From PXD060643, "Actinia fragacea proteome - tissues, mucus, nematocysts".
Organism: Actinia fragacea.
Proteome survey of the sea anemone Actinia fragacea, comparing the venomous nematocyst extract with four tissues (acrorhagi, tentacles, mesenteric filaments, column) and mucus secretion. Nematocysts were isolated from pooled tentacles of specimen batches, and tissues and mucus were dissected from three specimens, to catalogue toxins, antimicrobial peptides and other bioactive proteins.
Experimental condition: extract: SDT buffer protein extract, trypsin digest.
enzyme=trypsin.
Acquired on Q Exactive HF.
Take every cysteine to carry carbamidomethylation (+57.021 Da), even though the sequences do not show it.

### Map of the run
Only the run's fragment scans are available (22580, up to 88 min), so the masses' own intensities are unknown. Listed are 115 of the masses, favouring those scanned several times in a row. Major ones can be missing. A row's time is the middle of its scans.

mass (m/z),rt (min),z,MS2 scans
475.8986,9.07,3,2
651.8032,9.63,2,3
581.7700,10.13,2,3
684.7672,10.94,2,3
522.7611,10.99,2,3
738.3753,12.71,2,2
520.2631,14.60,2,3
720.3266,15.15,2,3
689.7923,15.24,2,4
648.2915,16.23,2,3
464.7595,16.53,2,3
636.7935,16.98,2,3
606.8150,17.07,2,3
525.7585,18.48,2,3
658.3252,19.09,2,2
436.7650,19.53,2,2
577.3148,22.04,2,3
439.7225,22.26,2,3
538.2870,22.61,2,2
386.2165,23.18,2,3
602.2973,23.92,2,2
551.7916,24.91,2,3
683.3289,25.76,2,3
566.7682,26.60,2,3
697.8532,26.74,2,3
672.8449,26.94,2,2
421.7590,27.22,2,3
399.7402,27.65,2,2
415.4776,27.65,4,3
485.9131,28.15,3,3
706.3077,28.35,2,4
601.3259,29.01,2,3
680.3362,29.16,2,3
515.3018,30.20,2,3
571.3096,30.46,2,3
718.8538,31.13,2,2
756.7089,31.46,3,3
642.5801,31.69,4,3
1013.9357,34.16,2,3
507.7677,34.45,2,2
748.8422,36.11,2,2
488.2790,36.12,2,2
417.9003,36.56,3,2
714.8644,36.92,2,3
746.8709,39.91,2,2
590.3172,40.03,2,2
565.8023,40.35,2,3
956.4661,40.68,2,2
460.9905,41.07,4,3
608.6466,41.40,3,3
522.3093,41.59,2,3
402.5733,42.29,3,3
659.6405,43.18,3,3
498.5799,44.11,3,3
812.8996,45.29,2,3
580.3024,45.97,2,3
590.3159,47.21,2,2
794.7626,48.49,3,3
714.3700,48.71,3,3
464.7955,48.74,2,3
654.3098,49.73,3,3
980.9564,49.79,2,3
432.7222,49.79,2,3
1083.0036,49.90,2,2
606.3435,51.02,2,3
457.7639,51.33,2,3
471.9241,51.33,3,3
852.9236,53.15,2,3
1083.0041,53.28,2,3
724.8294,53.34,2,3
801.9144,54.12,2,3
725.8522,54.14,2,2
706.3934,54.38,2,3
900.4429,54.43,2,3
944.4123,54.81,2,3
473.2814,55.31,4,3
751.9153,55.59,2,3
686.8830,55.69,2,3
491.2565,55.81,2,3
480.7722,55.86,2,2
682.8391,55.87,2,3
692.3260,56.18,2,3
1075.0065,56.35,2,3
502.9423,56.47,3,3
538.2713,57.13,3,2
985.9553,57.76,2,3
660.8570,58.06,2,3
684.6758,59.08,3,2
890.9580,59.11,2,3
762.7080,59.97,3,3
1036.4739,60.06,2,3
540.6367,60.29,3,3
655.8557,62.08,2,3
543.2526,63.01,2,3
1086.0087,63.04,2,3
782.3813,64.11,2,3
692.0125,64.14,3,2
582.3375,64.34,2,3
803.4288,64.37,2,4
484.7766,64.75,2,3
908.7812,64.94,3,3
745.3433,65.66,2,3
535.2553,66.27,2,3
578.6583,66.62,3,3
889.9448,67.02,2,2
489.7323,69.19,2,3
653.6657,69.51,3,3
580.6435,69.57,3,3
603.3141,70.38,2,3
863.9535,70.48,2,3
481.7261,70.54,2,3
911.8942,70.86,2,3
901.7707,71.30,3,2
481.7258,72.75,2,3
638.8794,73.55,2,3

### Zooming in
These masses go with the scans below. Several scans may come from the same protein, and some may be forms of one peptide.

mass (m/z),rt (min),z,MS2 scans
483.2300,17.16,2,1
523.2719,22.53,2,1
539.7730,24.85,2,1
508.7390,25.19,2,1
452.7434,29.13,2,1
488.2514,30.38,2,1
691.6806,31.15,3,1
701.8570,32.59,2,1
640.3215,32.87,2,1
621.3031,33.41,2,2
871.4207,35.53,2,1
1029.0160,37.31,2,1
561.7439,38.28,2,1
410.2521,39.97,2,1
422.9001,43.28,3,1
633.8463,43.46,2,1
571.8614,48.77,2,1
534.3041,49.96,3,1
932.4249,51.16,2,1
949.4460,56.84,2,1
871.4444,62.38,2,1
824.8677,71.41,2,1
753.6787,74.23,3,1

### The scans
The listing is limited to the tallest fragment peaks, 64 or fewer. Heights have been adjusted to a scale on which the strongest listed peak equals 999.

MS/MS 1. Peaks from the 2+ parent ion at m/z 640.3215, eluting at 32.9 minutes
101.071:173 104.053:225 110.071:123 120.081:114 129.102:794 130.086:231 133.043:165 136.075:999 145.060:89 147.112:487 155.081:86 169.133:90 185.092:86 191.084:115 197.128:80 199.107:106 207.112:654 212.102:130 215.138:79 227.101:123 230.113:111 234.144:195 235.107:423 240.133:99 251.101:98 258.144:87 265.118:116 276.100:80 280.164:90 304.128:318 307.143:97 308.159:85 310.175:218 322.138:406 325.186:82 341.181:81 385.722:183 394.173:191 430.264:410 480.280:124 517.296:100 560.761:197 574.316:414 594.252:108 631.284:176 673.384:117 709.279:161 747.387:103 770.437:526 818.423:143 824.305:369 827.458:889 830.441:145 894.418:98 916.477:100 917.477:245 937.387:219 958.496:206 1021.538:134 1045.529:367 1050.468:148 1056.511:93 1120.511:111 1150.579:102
Possible peptides:
- AYSMGPVGSPVSK (confidence 0.99)
From: phosphoenolpyruvate carboxykinase (GTP) (LOC116303070, A0A6P8IMW7, Actinia tenebrosa)
Peak assignments:
mz,ion
104.053,imm M
129.102,y1-H2O
130.086,y1-NH3
136.075,imm Y
145.060,int. GS
147.112,y1
155.081,int. GP
169.133,int. PV-CO
185.092,int. SP
197.128,int. PV
207.112,a2
234.144,y2
235.107,b2
251.101,int. YS
276.100,int. SMG
304.128,b3-H2O
322.138,b3
341.181,int. PVGS
385.722,y8++
430.264,y4
517.296,y5
574.316,y6
673.384,y7
770.437,y8
827.458,y9
958.496,y10
1045.529,y11

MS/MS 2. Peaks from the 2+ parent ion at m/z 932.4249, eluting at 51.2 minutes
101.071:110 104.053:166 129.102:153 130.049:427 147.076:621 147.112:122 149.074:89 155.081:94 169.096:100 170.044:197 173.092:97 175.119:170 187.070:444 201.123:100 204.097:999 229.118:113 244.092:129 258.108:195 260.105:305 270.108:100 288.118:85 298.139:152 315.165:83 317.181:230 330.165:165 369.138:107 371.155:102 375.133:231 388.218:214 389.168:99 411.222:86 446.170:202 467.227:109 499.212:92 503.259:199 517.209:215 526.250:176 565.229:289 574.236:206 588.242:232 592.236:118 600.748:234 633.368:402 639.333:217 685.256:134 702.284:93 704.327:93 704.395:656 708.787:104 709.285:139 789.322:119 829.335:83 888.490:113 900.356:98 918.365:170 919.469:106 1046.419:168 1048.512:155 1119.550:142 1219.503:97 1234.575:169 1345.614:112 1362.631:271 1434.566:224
Possible peptides:
- MQDAATNSEQAATDLIGQ (confidence 0.90)
From: Endoplasmin-like (LOC116304863, A0A6P8IX34, Actinia tenebrosa)
Peak assignments:
mz,ion
101.071,imm Q
104.053,imm M
130.049,y1-NH3
147.076,y1
187.070,y2-NH3
204.097,y2
258.108,int. DAA
260.105,b2
270.108,int. ATD-H2O
288.118,int. ATD
317.181,y3
330.165,int. TDL
375.133,b3
446.170,b4
517.209,b5
1434.566,b14

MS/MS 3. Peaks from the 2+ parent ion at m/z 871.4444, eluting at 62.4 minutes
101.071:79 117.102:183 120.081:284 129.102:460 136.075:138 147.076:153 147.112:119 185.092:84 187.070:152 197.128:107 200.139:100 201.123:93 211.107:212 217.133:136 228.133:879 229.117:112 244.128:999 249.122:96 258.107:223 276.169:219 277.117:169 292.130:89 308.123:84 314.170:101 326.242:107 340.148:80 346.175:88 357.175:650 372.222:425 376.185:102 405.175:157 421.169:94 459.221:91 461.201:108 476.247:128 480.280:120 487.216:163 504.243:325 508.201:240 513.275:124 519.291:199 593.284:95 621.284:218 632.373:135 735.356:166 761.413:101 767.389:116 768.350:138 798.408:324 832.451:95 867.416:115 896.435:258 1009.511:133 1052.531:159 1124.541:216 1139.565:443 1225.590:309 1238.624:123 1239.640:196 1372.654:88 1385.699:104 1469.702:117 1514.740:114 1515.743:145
Possible peptides:
- VQEFVSGYAEIFKPQ (confidence 0.99)
From: phosphoenolpyruvate carboxykinase (GTP) (LOC116303070, A0A6P8IMW7, Actinia tenebrosa)
Peak assignments:
mz,ion
101.071,imm Q
120.081,imm F
136.075,imm Y
147.076,y1
200.139,a2
211.107,b2-NH3
228.133,b2
244.128,y2
249.122,int. EF-CO
258.107,int. QE
276.169,int. FK
277.117,int. EF
292.130,int. GYA
308.123,int. SGY
314.170,int. AEI
340.148,b3-NH3
357.175,b3
372.222,y3
376.185,int. EFV
405.175,int. QEF
421.169,int. GYAE
476.247,a4
487.216,b4-NH3
504.243,b4
519.291,y4
632.373,y5
761.413,y6
798.408,b14++
832.451,y7
1052.531,y9
1139.565,y10
1238.624,y11
1385.699,y12
1514.740,y13
1515.743,y13 isotope

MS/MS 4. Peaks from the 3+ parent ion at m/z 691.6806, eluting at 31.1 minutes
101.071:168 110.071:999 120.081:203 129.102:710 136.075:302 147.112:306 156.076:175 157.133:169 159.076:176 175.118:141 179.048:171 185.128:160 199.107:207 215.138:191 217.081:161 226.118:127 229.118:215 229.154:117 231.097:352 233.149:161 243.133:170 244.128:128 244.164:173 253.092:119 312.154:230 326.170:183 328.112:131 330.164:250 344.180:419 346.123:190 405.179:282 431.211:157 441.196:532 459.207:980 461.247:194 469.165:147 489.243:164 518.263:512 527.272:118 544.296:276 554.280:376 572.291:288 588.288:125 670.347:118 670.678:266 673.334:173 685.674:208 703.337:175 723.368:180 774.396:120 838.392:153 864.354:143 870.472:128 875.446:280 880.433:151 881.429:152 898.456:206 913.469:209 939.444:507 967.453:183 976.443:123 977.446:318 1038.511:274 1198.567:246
Possible peptides:
- ADKENNILHVTDTGIGM[+15.9949]TK (confidence 0.90)
From: Endoplasmin-like (LOC116304863, A0A6P8IX34, Actinia tenebrosa)
Peak assignments:
mz,ion
110.071,imm H
129.102,y1-H2O
147.112,y1
159.076,a2
518.263,b9++
588.288,y11++
670.347,parent-CH4SO+++
670.678,parent-CH4SO+++ isotope
685.674,parent-H2O+++
723.368,y7
774.396,y8-CH4SO
838.392,y8
875.446,y9-CH4SO
881.429,b8-NH3
898.456,b8
939.444,y9
1038.511,y10

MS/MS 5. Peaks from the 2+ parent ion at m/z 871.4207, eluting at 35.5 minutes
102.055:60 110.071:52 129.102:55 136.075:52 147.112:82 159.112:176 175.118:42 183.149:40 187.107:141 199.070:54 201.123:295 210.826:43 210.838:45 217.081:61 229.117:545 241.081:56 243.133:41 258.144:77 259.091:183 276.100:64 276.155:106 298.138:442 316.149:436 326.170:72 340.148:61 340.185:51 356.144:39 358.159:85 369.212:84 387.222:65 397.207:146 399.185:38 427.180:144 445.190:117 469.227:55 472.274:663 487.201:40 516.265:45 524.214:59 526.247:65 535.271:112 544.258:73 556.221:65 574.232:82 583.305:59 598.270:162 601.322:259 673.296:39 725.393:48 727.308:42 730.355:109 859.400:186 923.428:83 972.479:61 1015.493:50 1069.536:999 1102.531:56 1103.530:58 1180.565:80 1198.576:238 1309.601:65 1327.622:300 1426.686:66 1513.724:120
Possible peptides:
- VESVEEPIEEEPVEK (confidence 0.99)
From: Endoplasmin-like (LOC116304863, A0A6P8IX34, Actinia tenebrosa)
Peak assignments:
mz,ion
102.055,imm E
129.102,y1-H2O
147.112,y1
159.112,int. SV-CO
187.107,int. SV
199.070,int. ES-H2O
201.123,a2
217.081,int. ES
229.117,b2
241.081,int. EE-H2O
243.133,int. IE
258.144,y2-H2O
259.091,int. EE
276.155,y2
298.138,b3-H2O
316.149,b3
326.170,int. EPV
340.148,int. VEE-H2O
340.185,int. EPI
356.144,int. EEP
358.159,int. VEE
397.207,b4-H2O
445.190,int. ESVE
469.227,int. EEPI
472.274,y4
516.265,a5
526.247,b5-H2O
535.271,y9++
544.258,b5
583.305,y5-H2O
598.270,int. PIEEE
673.296,b6
730.355,y6
859.400,y7
972.479,y8
1069.536,y9
1180.565,y10-H2O
1198.576,y10
1309.601,y11-H2O
1327.622,y11
1426.686,y12
1513.724,y13

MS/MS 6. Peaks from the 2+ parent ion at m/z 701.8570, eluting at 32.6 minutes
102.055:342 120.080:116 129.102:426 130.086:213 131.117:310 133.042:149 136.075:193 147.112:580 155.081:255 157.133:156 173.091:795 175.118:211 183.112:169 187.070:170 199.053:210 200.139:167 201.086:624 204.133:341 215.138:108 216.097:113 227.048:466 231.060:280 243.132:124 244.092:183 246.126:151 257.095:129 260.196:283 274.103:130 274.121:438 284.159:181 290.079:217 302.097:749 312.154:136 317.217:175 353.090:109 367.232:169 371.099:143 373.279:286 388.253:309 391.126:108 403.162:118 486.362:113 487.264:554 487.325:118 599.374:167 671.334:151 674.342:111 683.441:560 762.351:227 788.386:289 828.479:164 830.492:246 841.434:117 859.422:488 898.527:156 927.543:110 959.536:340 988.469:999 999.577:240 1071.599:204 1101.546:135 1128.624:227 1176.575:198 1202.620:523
Possible peptides:
- AEGGEEENTILIK (confidence 0.99)
From: Radial spoke head protein 9 homolog (LOC116301125, A0A6P8IGX5, Actinia tenebrosa)
Peak assignments:
mz,ion
102.055,imm E
129.102,y1-H2O
130.086,y1-NH3
147.112,y1
173.091,a2
201.086,b2
244.092,int. EGG
260.196,y2
373.279,y3
486.362,y4
683.441,y6-H2O
830.492,y7
959.536,y8
1202.620,y11
Another precursor seems to contribute: ICETSQPVVAIGK/2 at m/z 701.38, with y2 204.133, b2 274.121, y3 317.217, y4 388.253, b3 403.162, y5 487.325, y9 898.527, y10 999.577, y11 1128.624

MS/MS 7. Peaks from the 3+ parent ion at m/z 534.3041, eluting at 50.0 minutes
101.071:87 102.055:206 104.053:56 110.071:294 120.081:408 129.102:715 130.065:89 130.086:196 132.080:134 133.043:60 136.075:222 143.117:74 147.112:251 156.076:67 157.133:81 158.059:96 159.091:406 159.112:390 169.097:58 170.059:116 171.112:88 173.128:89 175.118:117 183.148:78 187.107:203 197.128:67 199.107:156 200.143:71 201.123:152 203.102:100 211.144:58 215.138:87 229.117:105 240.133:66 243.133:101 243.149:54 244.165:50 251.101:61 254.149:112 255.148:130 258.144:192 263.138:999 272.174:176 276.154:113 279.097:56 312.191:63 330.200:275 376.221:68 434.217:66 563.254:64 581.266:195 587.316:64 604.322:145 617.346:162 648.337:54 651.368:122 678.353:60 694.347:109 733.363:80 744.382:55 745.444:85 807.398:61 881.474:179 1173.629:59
Possible peptides:
- WLKEDALKDLIEK (confidence 0.99)
From: Endoplasmin-like (LOC116304863, A0A6P8IX34, Actinia tenebrosa)
Peak assignments:
mz,ion
102.055,imm E
129.102,y1-H2O
130.086,y1-NH3
147.112,y1
159.091,imm W
243.149,y4-NH3++
258.144,y2-H2O
272.174,a2
276.154,y2
587.316,y10++
617.346,y5
651.368,y11++
745.444,y6
1173.629,y10

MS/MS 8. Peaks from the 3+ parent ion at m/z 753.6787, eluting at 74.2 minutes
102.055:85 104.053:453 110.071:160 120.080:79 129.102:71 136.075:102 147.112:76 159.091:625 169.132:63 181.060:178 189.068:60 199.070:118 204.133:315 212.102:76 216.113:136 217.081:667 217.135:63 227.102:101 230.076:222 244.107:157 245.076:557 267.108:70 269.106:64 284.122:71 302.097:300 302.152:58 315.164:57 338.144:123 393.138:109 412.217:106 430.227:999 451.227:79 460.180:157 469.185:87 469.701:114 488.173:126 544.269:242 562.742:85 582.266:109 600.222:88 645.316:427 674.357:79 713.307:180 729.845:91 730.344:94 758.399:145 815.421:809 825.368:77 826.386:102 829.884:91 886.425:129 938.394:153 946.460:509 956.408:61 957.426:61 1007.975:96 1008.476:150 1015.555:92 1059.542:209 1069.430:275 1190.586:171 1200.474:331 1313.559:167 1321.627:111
Possible peptides:
- DEGWLAEHMMIMGLTNPEGK (confidence 0.99)
From: phosphoenolpyruvate carboxykinase (GTP) (LOC116303070, A0A6P8IMW7, Actinia tenebrosa)
Peak assignments:
mz,ion
102.055,imm E
104.053,imm M
110.071,imm H
129.102,y1-H2O
147.112,y1
159.091,imm W
189.068,int. MG
204.133,y2
212.102,int. NP
216.113,int. GW-CO
217.081,a2
227.102,int. PE
244.107,int. GW
245.076,b2
267.108,int. EH
269.106,int. HM
284.122,int. PEG
302.097,b3
302.152,int. IMG
315.164,y3-H2O
338.144,int. AEH
412.217,y4-H2O
430.227,y4
451.227,int. LAEH
460.180,a4
469.185,int. AEHM
469.701,b8++
488.173,b4
544.269,y5
645.316,y6
729.845,y13++
730.344,y13++ isotope
758.399,y7
815.421,y8
829.884,y15++
886.425,y16++
938.394,b8
946.460,y9
1007.975,y18++
1008.476,y18++ isotope
1059.542,y10
1069.430,b9
1190.586,y11
1200.474,b10
1313.559,b11
1321.627,y12

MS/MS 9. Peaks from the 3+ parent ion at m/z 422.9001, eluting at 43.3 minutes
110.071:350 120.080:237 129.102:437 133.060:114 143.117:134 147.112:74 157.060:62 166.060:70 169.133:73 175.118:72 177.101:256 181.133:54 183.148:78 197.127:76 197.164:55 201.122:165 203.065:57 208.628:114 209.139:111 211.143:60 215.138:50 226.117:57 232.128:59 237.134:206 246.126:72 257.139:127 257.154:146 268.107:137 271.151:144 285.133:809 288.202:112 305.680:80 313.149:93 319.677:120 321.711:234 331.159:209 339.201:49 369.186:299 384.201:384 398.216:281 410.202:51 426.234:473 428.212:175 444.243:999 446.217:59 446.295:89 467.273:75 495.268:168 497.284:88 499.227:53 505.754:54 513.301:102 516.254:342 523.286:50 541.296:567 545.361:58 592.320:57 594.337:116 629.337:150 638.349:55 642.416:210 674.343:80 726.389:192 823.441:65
Possible peptides:
- SDKLPPIFHVN (confidence 0.99)
From: phosphoenolpyruvate carboxykinase (GTP) (LOC116303070, A0A6P8IMW7, Actinia tenebrosa)
Peak assignments:
mz,ion
110.071,imm H
120.080,imm F
133.060,y1
183.148,int. LP-CO
203.065,b2
209.139,int. HV-CO
211.143,int. LP
232.128,y2
237.134,int. HV
257.139,int. FH-CO
271.151,b5++
285.133,int. FH
313.149,b3-H2O
319.677,b6++
331.159,b3
369.186,y3
384.201,int. FHV
398.216,int. IFH
426.234,b4-H2O
444.243,b4
495.268,int. PIFH
497.284,int. IFHV
499.227,y4-NH3
513.301,a5
516.254,y4
523.286,b5-H2O
541.296,b5
592.320,int. PPIFH
594.337,int. PIFHV
629.337,y5
638.349,b6
726.389,y6
823.441,y7

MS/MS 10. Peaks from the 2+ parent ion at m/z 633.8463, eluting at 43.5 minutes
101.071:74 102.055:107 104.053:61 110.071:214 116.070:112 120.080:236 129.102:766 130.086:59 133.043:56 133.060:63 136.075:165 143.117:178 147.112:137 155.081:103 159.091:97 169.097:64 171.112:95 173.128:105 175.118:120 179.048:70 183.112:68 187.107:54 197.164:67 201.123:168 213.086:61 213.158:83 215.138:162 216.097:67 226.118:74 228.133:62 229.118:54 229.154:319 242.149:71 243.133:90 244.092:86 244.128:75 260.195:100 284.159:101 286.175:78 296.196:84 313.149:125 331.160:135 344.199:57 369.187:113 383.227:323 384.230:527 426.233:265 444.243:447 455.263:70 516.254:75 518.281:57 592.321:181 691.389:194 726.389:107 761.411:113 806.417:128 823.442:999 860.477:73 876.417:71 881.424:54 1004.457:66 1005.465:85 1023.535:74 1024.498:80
Same neutral mass as scan 9, in a different charge state and at about the same time. Recurring here: that scan's b3, b4, y1, y3, y4, y6 and y7.
Possible peptides:
- SDKLPPIFHVN (confidence 0.99)
From: phosphoenolpyruvate carboxykinase (GTP) (LOC116303070, A0A6P8IMW7, Actinia tenebrosa)
Peak assignments:
mz,ion
110.071,imm H
120.080,imm F
133.060,y1
313.149,b3-H2O
331.160,b3
369.187,y3
426.233,b4-H2O
444.243,b4
455.263,int. PPIF
516.254,y4
518.281,b9++
592.321,int. PPIFH
691.389,int. PPIFHV
726.389,y6
806.417,y7-NH3
823.442,y7

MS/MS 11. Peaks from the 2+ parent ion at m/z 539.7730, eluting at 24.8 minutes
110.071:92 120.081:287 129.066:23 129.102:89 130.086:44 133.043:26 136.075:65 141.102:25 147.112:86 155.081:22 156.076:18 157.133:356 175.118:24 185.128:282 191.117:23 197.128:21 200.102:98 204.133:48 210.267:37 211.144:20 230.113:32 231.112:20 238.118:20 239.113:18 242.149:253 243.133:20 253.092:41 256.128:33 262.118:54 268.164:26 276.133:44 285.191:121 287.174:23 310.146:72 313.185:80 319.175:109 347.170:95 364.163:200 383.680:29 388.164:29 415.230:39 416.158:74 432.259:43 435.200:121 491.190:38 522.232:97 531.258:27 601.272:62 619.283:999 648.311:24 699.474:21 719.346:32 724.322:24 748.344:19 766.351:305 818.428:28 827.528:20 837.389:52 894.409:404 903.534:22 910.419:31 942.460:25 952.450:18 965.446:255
Possible peptides:
- IAGAFPSACGK (confidence 0.99)
From: phosphoenolpyruvate carboxykinase (GTP) (LOC116303070, A0A6P8IMW7, Actinia tenebrosa)
Peak assignments:
mz,ion
120.081,imm F
129.066,int. AG
129.102,y1-H2O
130.086,y1-NH3
133.043,imm C(cam)
147.112,y1
157.133,a2
185.128,b2
200.102,int. AGA
204.133,y2
238.118,int. PSA-H2O
242.149,b3
256.128,int. PSA
276.133,int. GAF
285.191,a4
310.146,y6++
313.185,b4
347.170,int. AGAF
364.163,y3
383.680,y7++
416.158,int. PSAC
435.200,y4
522.232,y5
531.258,parent-NH3++
601.272,y6-H2O
619.283,y6
748.344,y7-H2O
766.351,y7
837.389,y8
894.409,y9
965.446,y10

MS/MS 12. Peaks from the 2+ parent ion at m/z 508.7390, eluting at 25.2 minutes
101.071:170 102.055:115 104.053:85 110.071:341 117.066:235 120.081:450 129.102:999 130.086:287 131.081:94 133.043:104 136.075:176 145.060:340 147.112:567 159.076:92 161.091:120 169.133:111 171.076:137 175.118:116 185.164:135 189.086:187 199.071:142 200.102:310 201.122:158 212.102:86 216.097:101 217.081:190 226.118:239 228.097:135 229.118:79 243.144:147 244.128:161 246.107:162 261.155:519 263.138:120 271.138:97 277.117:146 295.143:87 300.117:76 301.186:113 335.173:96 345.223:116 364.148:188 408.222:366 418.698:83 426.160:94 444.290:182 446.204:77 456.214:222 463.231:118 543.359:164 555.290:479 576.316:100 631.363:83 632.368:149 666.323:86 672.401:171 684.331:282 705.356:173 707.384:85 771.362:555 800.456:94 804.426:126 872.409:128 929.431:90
Possible peptides:
- SGTSEFFNK (confidence 0.99)
From: Endoplasmin-like (LOC116304863, A0A6P8IX34, Actinia tenebrosa)
Peak assignments:
mz,ion
102.055,imm E
117.066,a2
120.081,imm F
129.102,y1-H2O
130.086,y1-NH3
131.081,int. GT-CO
145.060,b2
147.112,y1
159.076,int. GT
161.091,int. TS-CO
171.076,int. TS-H2O
189.086,int. TS
199.071,int. SE-H2O
217.081,int. SE
228.097,b3-H2O
243.144,y2-H2O
244.128,y2-NH3
246.107,b3
261.155,y2
277.117,int. EF
295.143,int. FF
364.148,int. SEF
408.222,y3
456.214,y8-H2O++
555.290,y4
666.323,y5-H2O
684.331,y5
771.362,y6
872.409,y7
929.431,y8

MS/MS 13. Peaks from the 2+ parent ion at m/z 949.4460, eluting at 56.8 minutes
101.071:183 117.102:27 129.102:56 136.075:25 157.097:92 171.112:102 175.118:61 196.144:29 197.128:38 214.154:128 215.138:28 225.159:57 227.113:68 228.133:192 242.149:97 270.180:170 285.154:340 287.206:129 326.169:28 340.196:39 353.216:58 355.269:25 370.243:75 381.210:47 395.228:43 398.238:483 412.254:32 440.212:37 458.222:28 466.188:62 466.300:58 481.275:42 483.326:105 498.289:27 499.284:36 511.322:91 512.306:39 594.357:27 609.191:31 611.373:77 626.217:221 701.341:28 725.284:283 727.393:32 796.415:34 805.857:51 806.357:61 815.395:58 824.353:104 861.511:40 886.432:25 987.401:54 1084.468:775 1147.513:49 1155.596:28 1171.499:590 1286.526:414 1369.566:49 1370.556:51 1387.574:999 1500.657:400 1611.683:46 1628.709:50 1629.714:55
Possible peptides:
- IGVQITDSPYVVCCMR (confidence 0.90)
From: phosphoenolpyruvate carboxykinase (GTP) (LOC116303070, A0A6P8IMW7, Actinia tenebrosa)
Peak assignments:
mz,ion
101.071,imm Q
129.102,int. GV-CO
136.075,imm Y
157.097,int. GV
171.112,b2
175.118,y1
197.128,int. IT-H2O
214.154,int. QI-CO
215.138,int. IT
228.133,int. VQ
242.149,int. QI
270.180,b3
285.154,int. GVQ
370.243,a4
381.210,b4-NH3
398.238,b4
458.222,int. QITD
466.188,y3
483.326,a5
511.322,b5
594.357,b6-H2O
609.191,y4-NH3
626.217,y4
725.284,y5
727.393,b7
796.415,b8-H2O
805.857,y13-H2O++
806.357,y13-H2O++ isotope
824.353,y6
1084.468,y8
1155.596,b11-H2O
1171.499,y9
1286.526,y10
1369.566,y11-H2O
1370.556,y11-NH3
1387.574,y11
1500.657,y12
1611.683,y13-NH3
1628.709,y13
1629.714,y13 isotope

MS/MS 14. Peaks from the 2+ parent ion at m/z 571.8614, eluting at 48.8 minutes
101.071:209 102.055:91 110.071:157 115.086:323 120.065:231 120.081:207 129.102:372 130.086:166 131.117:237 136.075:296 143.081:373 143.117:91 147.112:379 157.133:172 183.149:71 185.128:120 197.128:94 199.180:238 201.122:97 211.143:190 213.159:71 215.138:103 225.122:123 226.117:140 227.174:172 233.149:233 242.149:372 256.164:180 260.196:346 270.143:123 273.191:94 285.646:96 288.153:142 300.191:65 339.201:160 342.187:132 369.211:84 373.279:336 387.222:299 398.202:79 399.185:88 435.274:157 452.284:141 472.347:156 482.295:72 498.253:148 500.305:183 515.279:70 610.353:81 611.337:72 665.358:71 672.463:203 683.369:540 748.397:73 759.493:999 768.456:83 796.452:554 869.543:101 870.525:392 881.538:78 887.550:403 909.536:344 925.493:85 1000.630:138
Possible peptides:
- AALQSSLVILK (confidence 0.99)
From: Radial spoke head protein 9 homolog (LOC116301125, A0A6P8IGX5, Actinia tenebrosa)
Peak assignments:
mz,ion
101.071,imm Q
115.086,a2
129.102,y1-H2O
130.086,y1-NH3
143.081,b2
147.112,y1
256.164,b3
260.196,y2
270.143,int. SSL-H2O
288.153,int. SSL
300.191,int. SLV
373.279,y3
387.222,int. SSLV
435.274,y8-H2O++
472.347,y4
672.463,y6
759.493,y7
869.543,y8-H2O
870.525,y8-NH3
887.550,y8
1000.630,y9

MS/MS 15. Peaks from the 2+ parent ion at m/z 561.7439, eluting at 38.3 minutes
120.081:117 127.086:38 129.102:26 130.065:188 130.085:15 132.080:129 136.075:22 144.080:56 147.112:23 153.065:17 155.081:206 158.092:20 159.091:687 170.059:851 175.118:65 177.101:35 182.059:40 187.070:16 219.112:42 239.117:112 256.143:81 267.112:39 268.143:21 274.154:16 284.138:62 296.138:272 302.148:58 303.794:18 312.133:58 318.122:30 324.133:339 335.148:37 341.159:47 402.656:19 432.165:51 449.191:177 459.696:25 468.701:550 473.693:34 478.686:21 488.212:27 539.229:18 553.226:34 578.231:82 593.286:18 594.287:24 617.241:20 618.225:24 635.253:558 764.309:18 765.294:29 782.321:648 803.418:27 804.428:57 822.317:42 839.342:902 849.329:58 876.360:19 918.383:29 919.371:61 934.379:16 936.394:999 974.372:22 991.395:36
Possible peptides:
- WPGFGENCR (confidence 0.99)
From: phosphoenolpyruvate carboxykinase (GTP) (LOC116303070, A0A6P8IMW7, Actinia tenebrosa)
Peak assignments:
mz,ion
120.081,imm F
127.086,int. PG-CO
155.081,int. PG
158.092,y1-NH3
159.091,imm W
175.118,y1
187.070,int. GE
256.143,a2
284.138,b2
302.148,int. PGF
318.122,y2-NH3
335.148,y2
341.159,b3
432.165,y3-NH3
449.191,y3
459.696,y8-H2O++
468.701,y8++
488.212,int. PGFGE
553.226,parent-NH3++
578.231,y4
617.241,y5-H2O
618.225,y5-NH3
635.253,y5
764.309,y6-H2O
765.294,y6-NH3
782.321,y6
822.317,y7-NH3
839.342,y7
918.383,y8-H2O
919.371,y8-NH3
936.394,y8

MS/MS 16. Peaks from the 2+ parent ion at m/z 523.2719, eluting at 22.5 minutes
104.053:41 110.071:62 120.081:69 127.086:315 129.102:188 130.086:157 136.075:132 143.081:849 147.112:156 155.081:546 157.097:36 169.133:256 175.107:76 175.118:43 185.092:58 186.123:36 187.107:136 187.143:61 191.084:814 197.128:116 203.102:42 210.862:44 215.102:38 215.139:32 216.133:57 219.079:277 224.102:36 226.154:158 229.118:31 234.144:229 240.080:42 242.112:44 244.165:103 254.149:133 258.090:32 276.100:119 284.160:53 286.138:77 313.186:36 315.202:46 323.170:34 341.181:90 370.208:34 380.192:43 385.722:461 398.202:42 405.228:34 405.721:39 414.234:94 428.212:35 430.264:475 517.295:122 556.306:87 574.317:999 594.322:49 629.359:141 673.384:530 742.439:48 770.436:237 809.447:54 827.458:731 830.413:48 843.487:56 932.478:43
Relative to scan 1, this peptide measures about 234.10 Da lighter. Recurring here: scan 1's y2, y4, y5, y6, y7, y8, y8++ and y9.
Possible peptides:
- SMGPVGSPVSK (confidence 0.99)
From: phosphoenolpyruvate carboxykinase (GTP) (LOC116303070, A0A6P8IMW7, Actinia tenebrosa)
Peak assignments:
mz,ion
104.053,imm M
127.086,int. GP-CO
129.102,y1-H2O
130.086,y1-NH3
147.112,y1
155.081,int. GP
157.097,int. VG
169.133,int. PV-CO
185.092,int. SP
187.107,int. VS
191.084,a2
197.128,int. PV
216.133,y2-H2O
219.079,b2
224.102,int. GSP-H2O
234.144,y2
242.112,int. GSP
254.149,int. GPV
258.090,b3-H2O
276.100,b3
284.160,int. SPV
315.202,y3-H2O
341.181,int. PVGS
385.722,y8++
405.228,y9-H2O++
405.721,y9-NH3++
414.234,y9++
430.264,y4
517.295,y5
556.306,y6-H2O
574.317,y6
673.384,y7
770.436,y8
809.447,y9-H2O
827.458,y9

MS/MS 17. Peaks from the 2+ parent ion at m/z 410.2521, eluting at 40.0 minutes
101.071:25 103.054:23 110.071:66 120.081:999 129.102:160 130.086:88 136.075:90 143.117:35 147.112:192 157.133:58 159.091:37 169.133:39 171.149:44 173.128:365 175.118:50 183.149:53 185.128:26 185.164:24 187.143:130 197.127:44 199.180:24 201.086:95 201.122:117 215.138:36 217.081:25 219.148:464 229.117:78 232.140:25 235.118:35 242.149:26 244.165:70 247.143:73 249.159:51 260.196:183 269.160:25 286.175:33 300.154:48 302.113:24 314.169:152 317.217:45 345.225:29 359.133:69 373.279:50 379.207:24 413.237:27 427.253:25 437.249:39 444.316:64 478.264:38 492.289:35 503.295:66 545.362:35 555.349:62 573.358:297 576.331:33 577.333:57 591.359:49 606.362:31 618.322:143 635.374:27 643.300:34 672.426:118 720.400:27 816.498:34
Possible peptides:
- FVEALLK (confidence 0.99)
From: Endoplasmin-like (LOC116304863, A0A6P8IX34, Actinia tenebrosa)
Peak assignments:
mz,ion
120.081,imm F
129.102,y1-H2O
130.086,y1-NH3
147.112,y1
157.133,int. AL-CO
185.128,int. AL
201.086,int. EA
201.122,int. VE-CO
219.148,a2
229.117,int. VE
247.143,b2
260.196,y2
300.154,int. VEA
314.169,int. EAL
373.279,y3
413.237,int. VEAL
427.253,int. EALL
444.316,y4
555.349,y5-H2O
573.358,y5
672.426,y6

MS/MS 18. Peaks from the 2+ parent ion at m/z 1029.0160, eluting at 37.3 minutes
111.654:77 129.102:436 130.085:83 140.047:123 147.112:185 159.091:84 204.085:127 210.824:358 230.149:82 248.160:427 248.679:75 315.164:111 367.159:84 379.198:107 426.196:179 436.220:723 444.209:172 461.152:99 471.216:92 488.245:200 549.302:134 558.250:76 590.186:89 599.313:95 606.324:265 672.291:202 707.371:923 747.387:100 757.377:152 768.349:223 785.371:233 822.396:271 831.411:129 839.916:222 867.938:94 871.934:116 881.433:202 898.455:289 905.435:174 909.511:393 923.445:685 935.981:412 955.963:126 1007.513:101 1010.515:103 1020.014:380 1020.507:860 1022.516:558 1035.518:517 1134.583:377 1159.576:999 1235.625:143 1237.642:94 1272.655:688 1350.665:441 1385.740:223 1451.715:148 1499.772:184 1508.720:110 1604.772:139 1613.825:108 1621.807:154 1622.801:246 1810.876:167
Relative to scan 4, this peptide measures about 16.00 Da lighter. Shared peaks include scan 4's b8 and y1. Shifted by that mass: scan 4's y7 to 707.371, y8 to 822.396, y9 to 923.445, y10 to 1022.516.
Possible peptides:
- ADKENNILHVTDTGIGMTK (confidence 0.99)
From: Endoplasmin-like (LOC116304863, A0A6P8IX34, Actinia tenebrosa)
Peak assignments:
mz,ion
129.102,y1-H2O
130.085,y1-NH3
147.112,y1
230.149,y2-H2O
248.160,y2
315.164,b3
379.198,y3
426.196,b4-H2O
436.220,y4
444.209,b4
471.216,int. ENNI
549.302,y5
558.250,b5
606.324,y6
672.291,b6
707.371,y7
757.377,a7
768.349,b7-NH3
785.371,b7
822.396,y8
831.411,b16-NH3++
839.916,b16++
871.934,y16++
881.433,b8-NH3
898.455,b8
905.435,b17++
923.445,y9
935.981,y17++
955.963,b18++
1020.014,parent-H2O++
1020.507,parent-NH3++
1022.516,y10
1035.518,b9
1134.583,b10
1159.576,y11
1235.625,b11
1272.655,y12
1350.665,b12
1385.740,y13
1451.715,b13
1499.772,y14
1508.720,b14
1604.772,b15-NH3
1613.825,y15
1621.807,b15
1622.801,b15 isotope

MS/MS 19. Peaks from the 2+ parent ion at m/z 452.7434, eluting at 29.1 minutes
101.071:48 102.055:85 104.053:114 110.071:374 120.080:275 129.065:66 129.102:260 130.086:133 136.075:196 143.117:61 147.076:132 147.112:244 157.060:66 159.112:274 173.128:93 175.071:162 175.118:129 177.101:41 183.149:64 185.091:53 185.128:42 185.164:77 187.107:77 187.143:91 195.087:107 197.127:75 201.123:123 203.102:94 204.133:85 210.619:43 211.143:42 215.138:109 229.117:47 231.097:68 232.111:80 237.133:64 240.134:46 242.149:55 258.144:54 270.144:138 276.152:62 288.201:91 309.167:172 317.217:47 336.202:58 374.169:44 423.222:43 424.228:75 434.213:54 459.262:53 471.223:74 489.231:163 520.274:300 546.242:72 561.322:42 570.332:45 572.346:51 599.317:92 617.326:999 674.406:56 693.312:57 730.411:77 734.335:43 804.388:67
Possible peptides:
- SSLPPFEK (confidence 0.99)
From: phosphoenolpyruvate carboxykinase (GTP) (LOC116303070, A0A6P8IMW7, Actinia tenebrosa)
Peak assignments:
mz,ion
102.055,imm E
120.080,imm F
129.102,y1-H2O
130.086,y1-NH3
147.076,a2
147.112,y1
157.060,b2-H2O
173.128,int. SL-CO
175.071,b2
183.149,int. LP-CO
201.123,int. SL
211.143,int. LP
258.144,y2-H2O
270.144,b3-H2O
276.152,y2
309.167,y5++
374.169,int. PFE
423.222,y3
471.223,int. PPFE
520.274,y4
599.317,y5-H2O
617.326,y5
730.411,y6

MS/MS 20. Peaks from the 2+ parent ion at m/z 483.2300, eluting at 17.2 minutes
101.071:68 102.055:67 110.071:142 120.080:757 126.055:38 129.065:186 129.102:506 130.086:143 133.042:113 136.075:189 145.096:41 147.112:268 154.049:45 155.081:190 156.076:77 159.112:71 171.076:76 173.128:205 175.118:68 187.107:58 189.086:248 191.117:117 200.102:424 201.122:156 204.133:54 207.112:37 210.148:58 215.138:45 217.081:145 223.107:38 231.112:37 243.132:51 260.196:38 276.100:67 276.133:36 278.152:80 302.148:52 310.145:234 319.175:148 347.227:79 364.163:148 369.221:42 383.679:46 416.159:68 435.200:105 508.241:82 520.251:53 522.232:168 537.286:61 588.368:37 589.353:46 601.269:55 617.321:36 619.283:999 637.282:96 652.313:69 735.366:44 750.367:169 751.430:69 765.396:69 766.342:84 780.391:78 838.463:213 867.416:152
Relative to scan 11, the neutral mass is about 113.09 Da lighter. The peaks in common include that scan's y1, y2, y3, y4, y5, y6, y6++ and y7++. Moved by the same mass: that scan's b3 to 129.065 (b2 here), b4 to 200.102 (b3 here).
Possible peptides:
- AGAFPSACGK (confidence 0.99)
From: phosphoenolpyruvate carboxykinase (GTP) (LOC116303070, A0A6P8IMW7, Actinia tenebrosa)
Peak assignments:
mz,ion
101.071,a2
120.080,imm F
129.065,b2
129.102,y1-H2O
130.086,y1-NH3
133.042,imm C(cam)
147.112,y1
187.107,y2-NH3
200.102,b3
204.133,y2
276.133,int. GAF
310.145,y6++
364.163,y3
383.679,y7++
416.159,int. PSAC
435.200,y4
522.232,y5
601.269,y6-H2O
619.283,y6

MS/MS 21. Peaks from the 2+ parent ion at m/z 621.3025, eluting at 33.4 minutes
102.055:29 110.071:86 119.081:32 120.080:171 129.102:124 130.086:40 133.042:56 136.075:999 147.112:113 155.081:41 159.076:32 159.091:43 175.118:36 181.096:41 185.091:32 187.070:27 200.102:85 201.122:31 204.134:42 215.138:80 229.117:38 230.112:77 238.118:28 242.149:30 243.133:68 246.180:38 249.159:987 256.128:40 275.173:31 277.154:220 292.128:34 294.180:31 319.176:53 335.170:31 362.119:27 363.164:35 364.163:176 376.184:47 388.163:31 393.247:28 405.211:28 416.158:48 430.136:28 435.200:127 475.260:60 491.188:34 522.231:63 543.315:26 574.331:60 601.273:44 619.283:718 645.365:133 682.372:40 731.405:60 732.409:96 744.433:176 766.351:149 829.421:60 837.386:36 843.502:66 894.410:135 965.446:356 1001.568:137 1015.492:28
Against scan 11, this peptide measures about 163.06 Da heavier. Shared peaks include that scan's y3, y4, y5, y6, y7, y8, y9 and y10. Moved by the same mass: scan 11's b3 to 405.211 (b4 here).
Possible peptides:
- YIAGAFPSACGK (confidence 0.99)
From: phosphoenolpyruvate carboxykinase (GTP) (LOC116303070, A0A6P8IMW7, Actinia tenebrosa)
Peak assignments:
mz,ion
120.080,imm F
129.102,y1-H2O
130.086,y1-NH3
133.042,imm C(cam)
136.075,imm Y
147.112,y1
159.076,int. SA
185.091,int. PS
200.102,int. AGA
204.134,y2
238.118,int. PSA-H2O
242.149,int. IAG
249.159,a2
256.128,int. PSA
277.154,b2
364.163,y3
405.211,b4
416.158,int. PSAC
435.200,y4
522.231,y5
601.273,y6-H2O
619.283,y6
766.351,y7
837.386,y8
894.410,y9
965.446,y10

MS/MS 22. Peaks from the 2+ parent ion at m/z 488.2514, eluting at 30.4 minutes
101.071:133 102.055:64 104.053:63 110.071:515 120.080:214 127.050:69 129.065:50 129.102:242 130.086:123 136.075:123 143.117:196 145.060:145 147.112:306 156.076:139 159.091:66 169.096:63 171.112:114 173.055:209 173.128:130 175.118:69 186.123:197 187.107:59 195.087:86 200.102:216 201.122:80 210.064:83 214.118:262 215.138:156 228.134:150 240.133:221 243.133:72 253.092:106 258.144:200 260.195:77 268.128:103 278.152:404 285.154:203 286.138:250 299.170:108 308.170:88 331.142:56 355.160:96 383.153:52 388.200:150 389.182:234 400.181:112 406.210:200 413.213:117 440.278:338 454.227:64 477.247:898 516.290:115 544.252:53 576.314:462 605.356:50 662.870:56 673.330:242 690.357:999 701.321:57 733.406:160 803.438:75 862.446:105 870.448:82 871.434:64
Possible peptides:
- DGLNVAQMK (confidence 0.99)
From: Endoplasmin-like (LOC116304863, A0A6P8IX34, Actinia tenebrosa)
Peak assignments:
mz,ion
101.071,imm Q
104.053,imm M
129.102,y1-H2O
130.086,y1-NH3
143.117,int. GL-CO
145.060,a2
147.112,y1
171.112,int. GL
173.055,b2
186.123,int. NV-CO
200.102,int. AQ
214.118,int. NV
228.134,int. LN
258.144,a3
268.128,b3-H2O
278.152,y2
285.154,int. GLN
286.138,b3
299.170,int. VAQ
331.142,int. AQM
383.153,b4-NH3
388.200,y3-H2O
389.182,y3-NH3
400.181,b4
406.210,y3
413.213,int. NVAQ
477.247,y4
576.314,y5
673.330,y6-NH3
690.357,y6
803.438,y7

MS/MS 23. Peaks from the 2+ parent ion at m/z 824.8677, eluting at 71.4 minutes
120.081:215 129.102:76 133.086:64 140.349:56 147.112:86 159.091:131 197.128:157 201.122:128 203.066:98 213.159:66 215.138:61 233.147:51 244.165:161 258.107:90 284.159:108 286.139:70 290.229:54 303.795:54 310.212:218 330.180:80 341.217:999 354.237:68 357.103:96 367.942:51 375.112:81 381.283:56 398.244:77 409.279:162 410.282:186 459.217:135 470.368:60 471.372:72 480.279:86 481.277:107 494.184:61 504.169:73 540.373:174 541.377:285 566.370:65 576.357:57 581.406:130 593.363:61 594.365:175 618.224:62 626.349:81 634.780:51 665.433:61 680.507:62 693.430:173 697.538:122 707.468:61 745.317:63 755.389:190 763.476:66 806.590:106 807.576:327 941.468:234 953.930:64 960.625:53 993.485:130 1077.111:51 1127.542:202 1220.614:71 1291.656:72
Possible peptides:
- SDGDFWWEGLDPPK (confidence 0.99)
From: phosphoenolpyruvate carboxykinase (GTP) (LOC116303070, A0A6P8IMW7, Actinia tenebrosa)
Peak assignments:
mz,ion
120.081,imm F
129.102,y1-H2O
147.112,y1
159.091,imm W
203.066,b2
244.165,y2
286.139,int. GLD
341.217,y3
357.103,b4-H2O
375.112,b4
504.169,b5-H2O
626.349,y6
755.389,y7
941.468,y8
1127.542,y9

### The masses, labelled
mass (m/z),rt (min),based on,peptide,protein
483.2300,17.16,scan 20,AGAFPSACGK,phosphoenolpyruvate carboxykinase (GTP) (A0A6P8IMW7)
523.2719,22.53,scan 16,SMGPVGSPVSK,phosphoenolpyruvate carboxykinase (GTP) (A0A6P8IMW7)
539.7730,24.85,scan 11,IAGAFPSACGK,phosphoenolpyruvate carboxykinase (GTP) (A0A6P8IMW7)
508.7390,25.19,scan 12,SGTSEFFNK,Endoplasmin-like (A0A6P8IX34)
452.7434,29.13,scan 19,SSLPPFEK,phosphoenolpyruvate carboxykinase (GTP) (A0A6P8IMW7)
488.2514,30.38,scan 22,DGLNVAQMK,Endoplasmin-like (A0A6P8IX34)
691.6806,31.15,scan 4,ADKENNILHVTDTGIGM[+15.9949]TK,Endoplasmin-like (A0A6P8IX34)
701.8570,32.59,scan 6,AEGGEEENTILIK,Radial spoke head protein 9 homolog (A0A6P8IGX5)
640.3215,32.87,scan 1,AYSMGPVGSPVSK,phosphoenolpyruvate carboxykinase (GTP) (A0A6P8IMW7)
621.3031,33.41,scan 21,YIAGAFPSACGK,phosphoenolpyruvate carboxykinase (GTP) (A0A6P8IMW7)
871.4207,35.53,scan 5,VESVEEPIEEEPVEK,Endoplasmin-like (A0A6P8IX34)
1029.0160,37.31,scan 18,ADKENNILHVTDTGIGMTK,Endoplasmin-like (A0A6P8IX34)
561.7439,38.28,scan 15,WPGFGENCR,phosphoenolpyruvate carboxykinase (GTP) (A0A6P8IMW7)
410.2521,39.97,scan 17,FVEALLK,Endoplasmin-like (A0A6P8IX34)
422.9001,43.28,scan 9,SDKLPPIFHVN,phosphoenolpyruvate carboxykinase (GTP) (A0A6P8IMW7)
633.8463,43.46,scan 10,SDKLPPIFHVN,phosphoenolpyruvate carboxykinase (GTP) (A0A6P8IMW7)
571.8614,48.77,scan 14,AALQSSLVILK,Radial spoke head protein 9 homolog (A0A6P8IGX5)
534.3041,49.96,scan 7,WLKEDALKDLIEK,Endoplasmin-like (A0A6P8IX34)
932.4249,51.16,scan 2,MQDAATNSEQAATDLIGQ,Endoplasmin-like (A0A6P8IX34)
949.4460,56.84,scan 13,IGVQITDSPYVVCCMR,phosphoenolpyruvate carboxykinase (GTP) (A0A6P8IMW7)
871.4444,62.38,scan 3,VQEFVSGYAEIFKPQ,phosphoenolpyruvate carboxykinase (GTP) (A0A6P8IMW7)
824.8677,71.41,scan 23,SDGDFWWEGLDPPK,phosphoenolpyruvate carboxykinase (GTP) (A0A6P8IMW7)
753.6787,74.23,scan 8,DEGWLAEHMMIMGLTNPEGK,phosphoenolpyruvate carboxykinase (GTP) (A0A6P8IMW7)

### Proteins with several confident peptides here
- Scans 1, 3, 8, 9, 10, 11, 13, 15, 16, 19, 20, 21 and 23: 12 peptides of phosphoenolpyruvate carboxykinase (GTP) (LOC116303070, A0A6P8IMW7, Actinia tenebrosa). These scans cover residues 31-38, 48-62, 165-193, 280-299, 302-313, 387-400, 526-536 and 548-556 of its 644 residues.
- Scans 2, 4, 5, 7, 12, 17, 18 and 22: 7 peptides of Endoplasmin-like (LOC116304863, A0A6P8IX34, Actinia tenebrosa). These scans cover residues 66-74, 145-163, 176-202, 294-308, 590-596 and 658-670 of its 859 residues.
- Scans 6 and 14: 2 peptides of Radial spoke head protein 9 homolog (LOC116301125, A0A6P8IGX5, Actinia tenebrosa). These scans cover residues 26-36 and 127-139 of its 281 residues.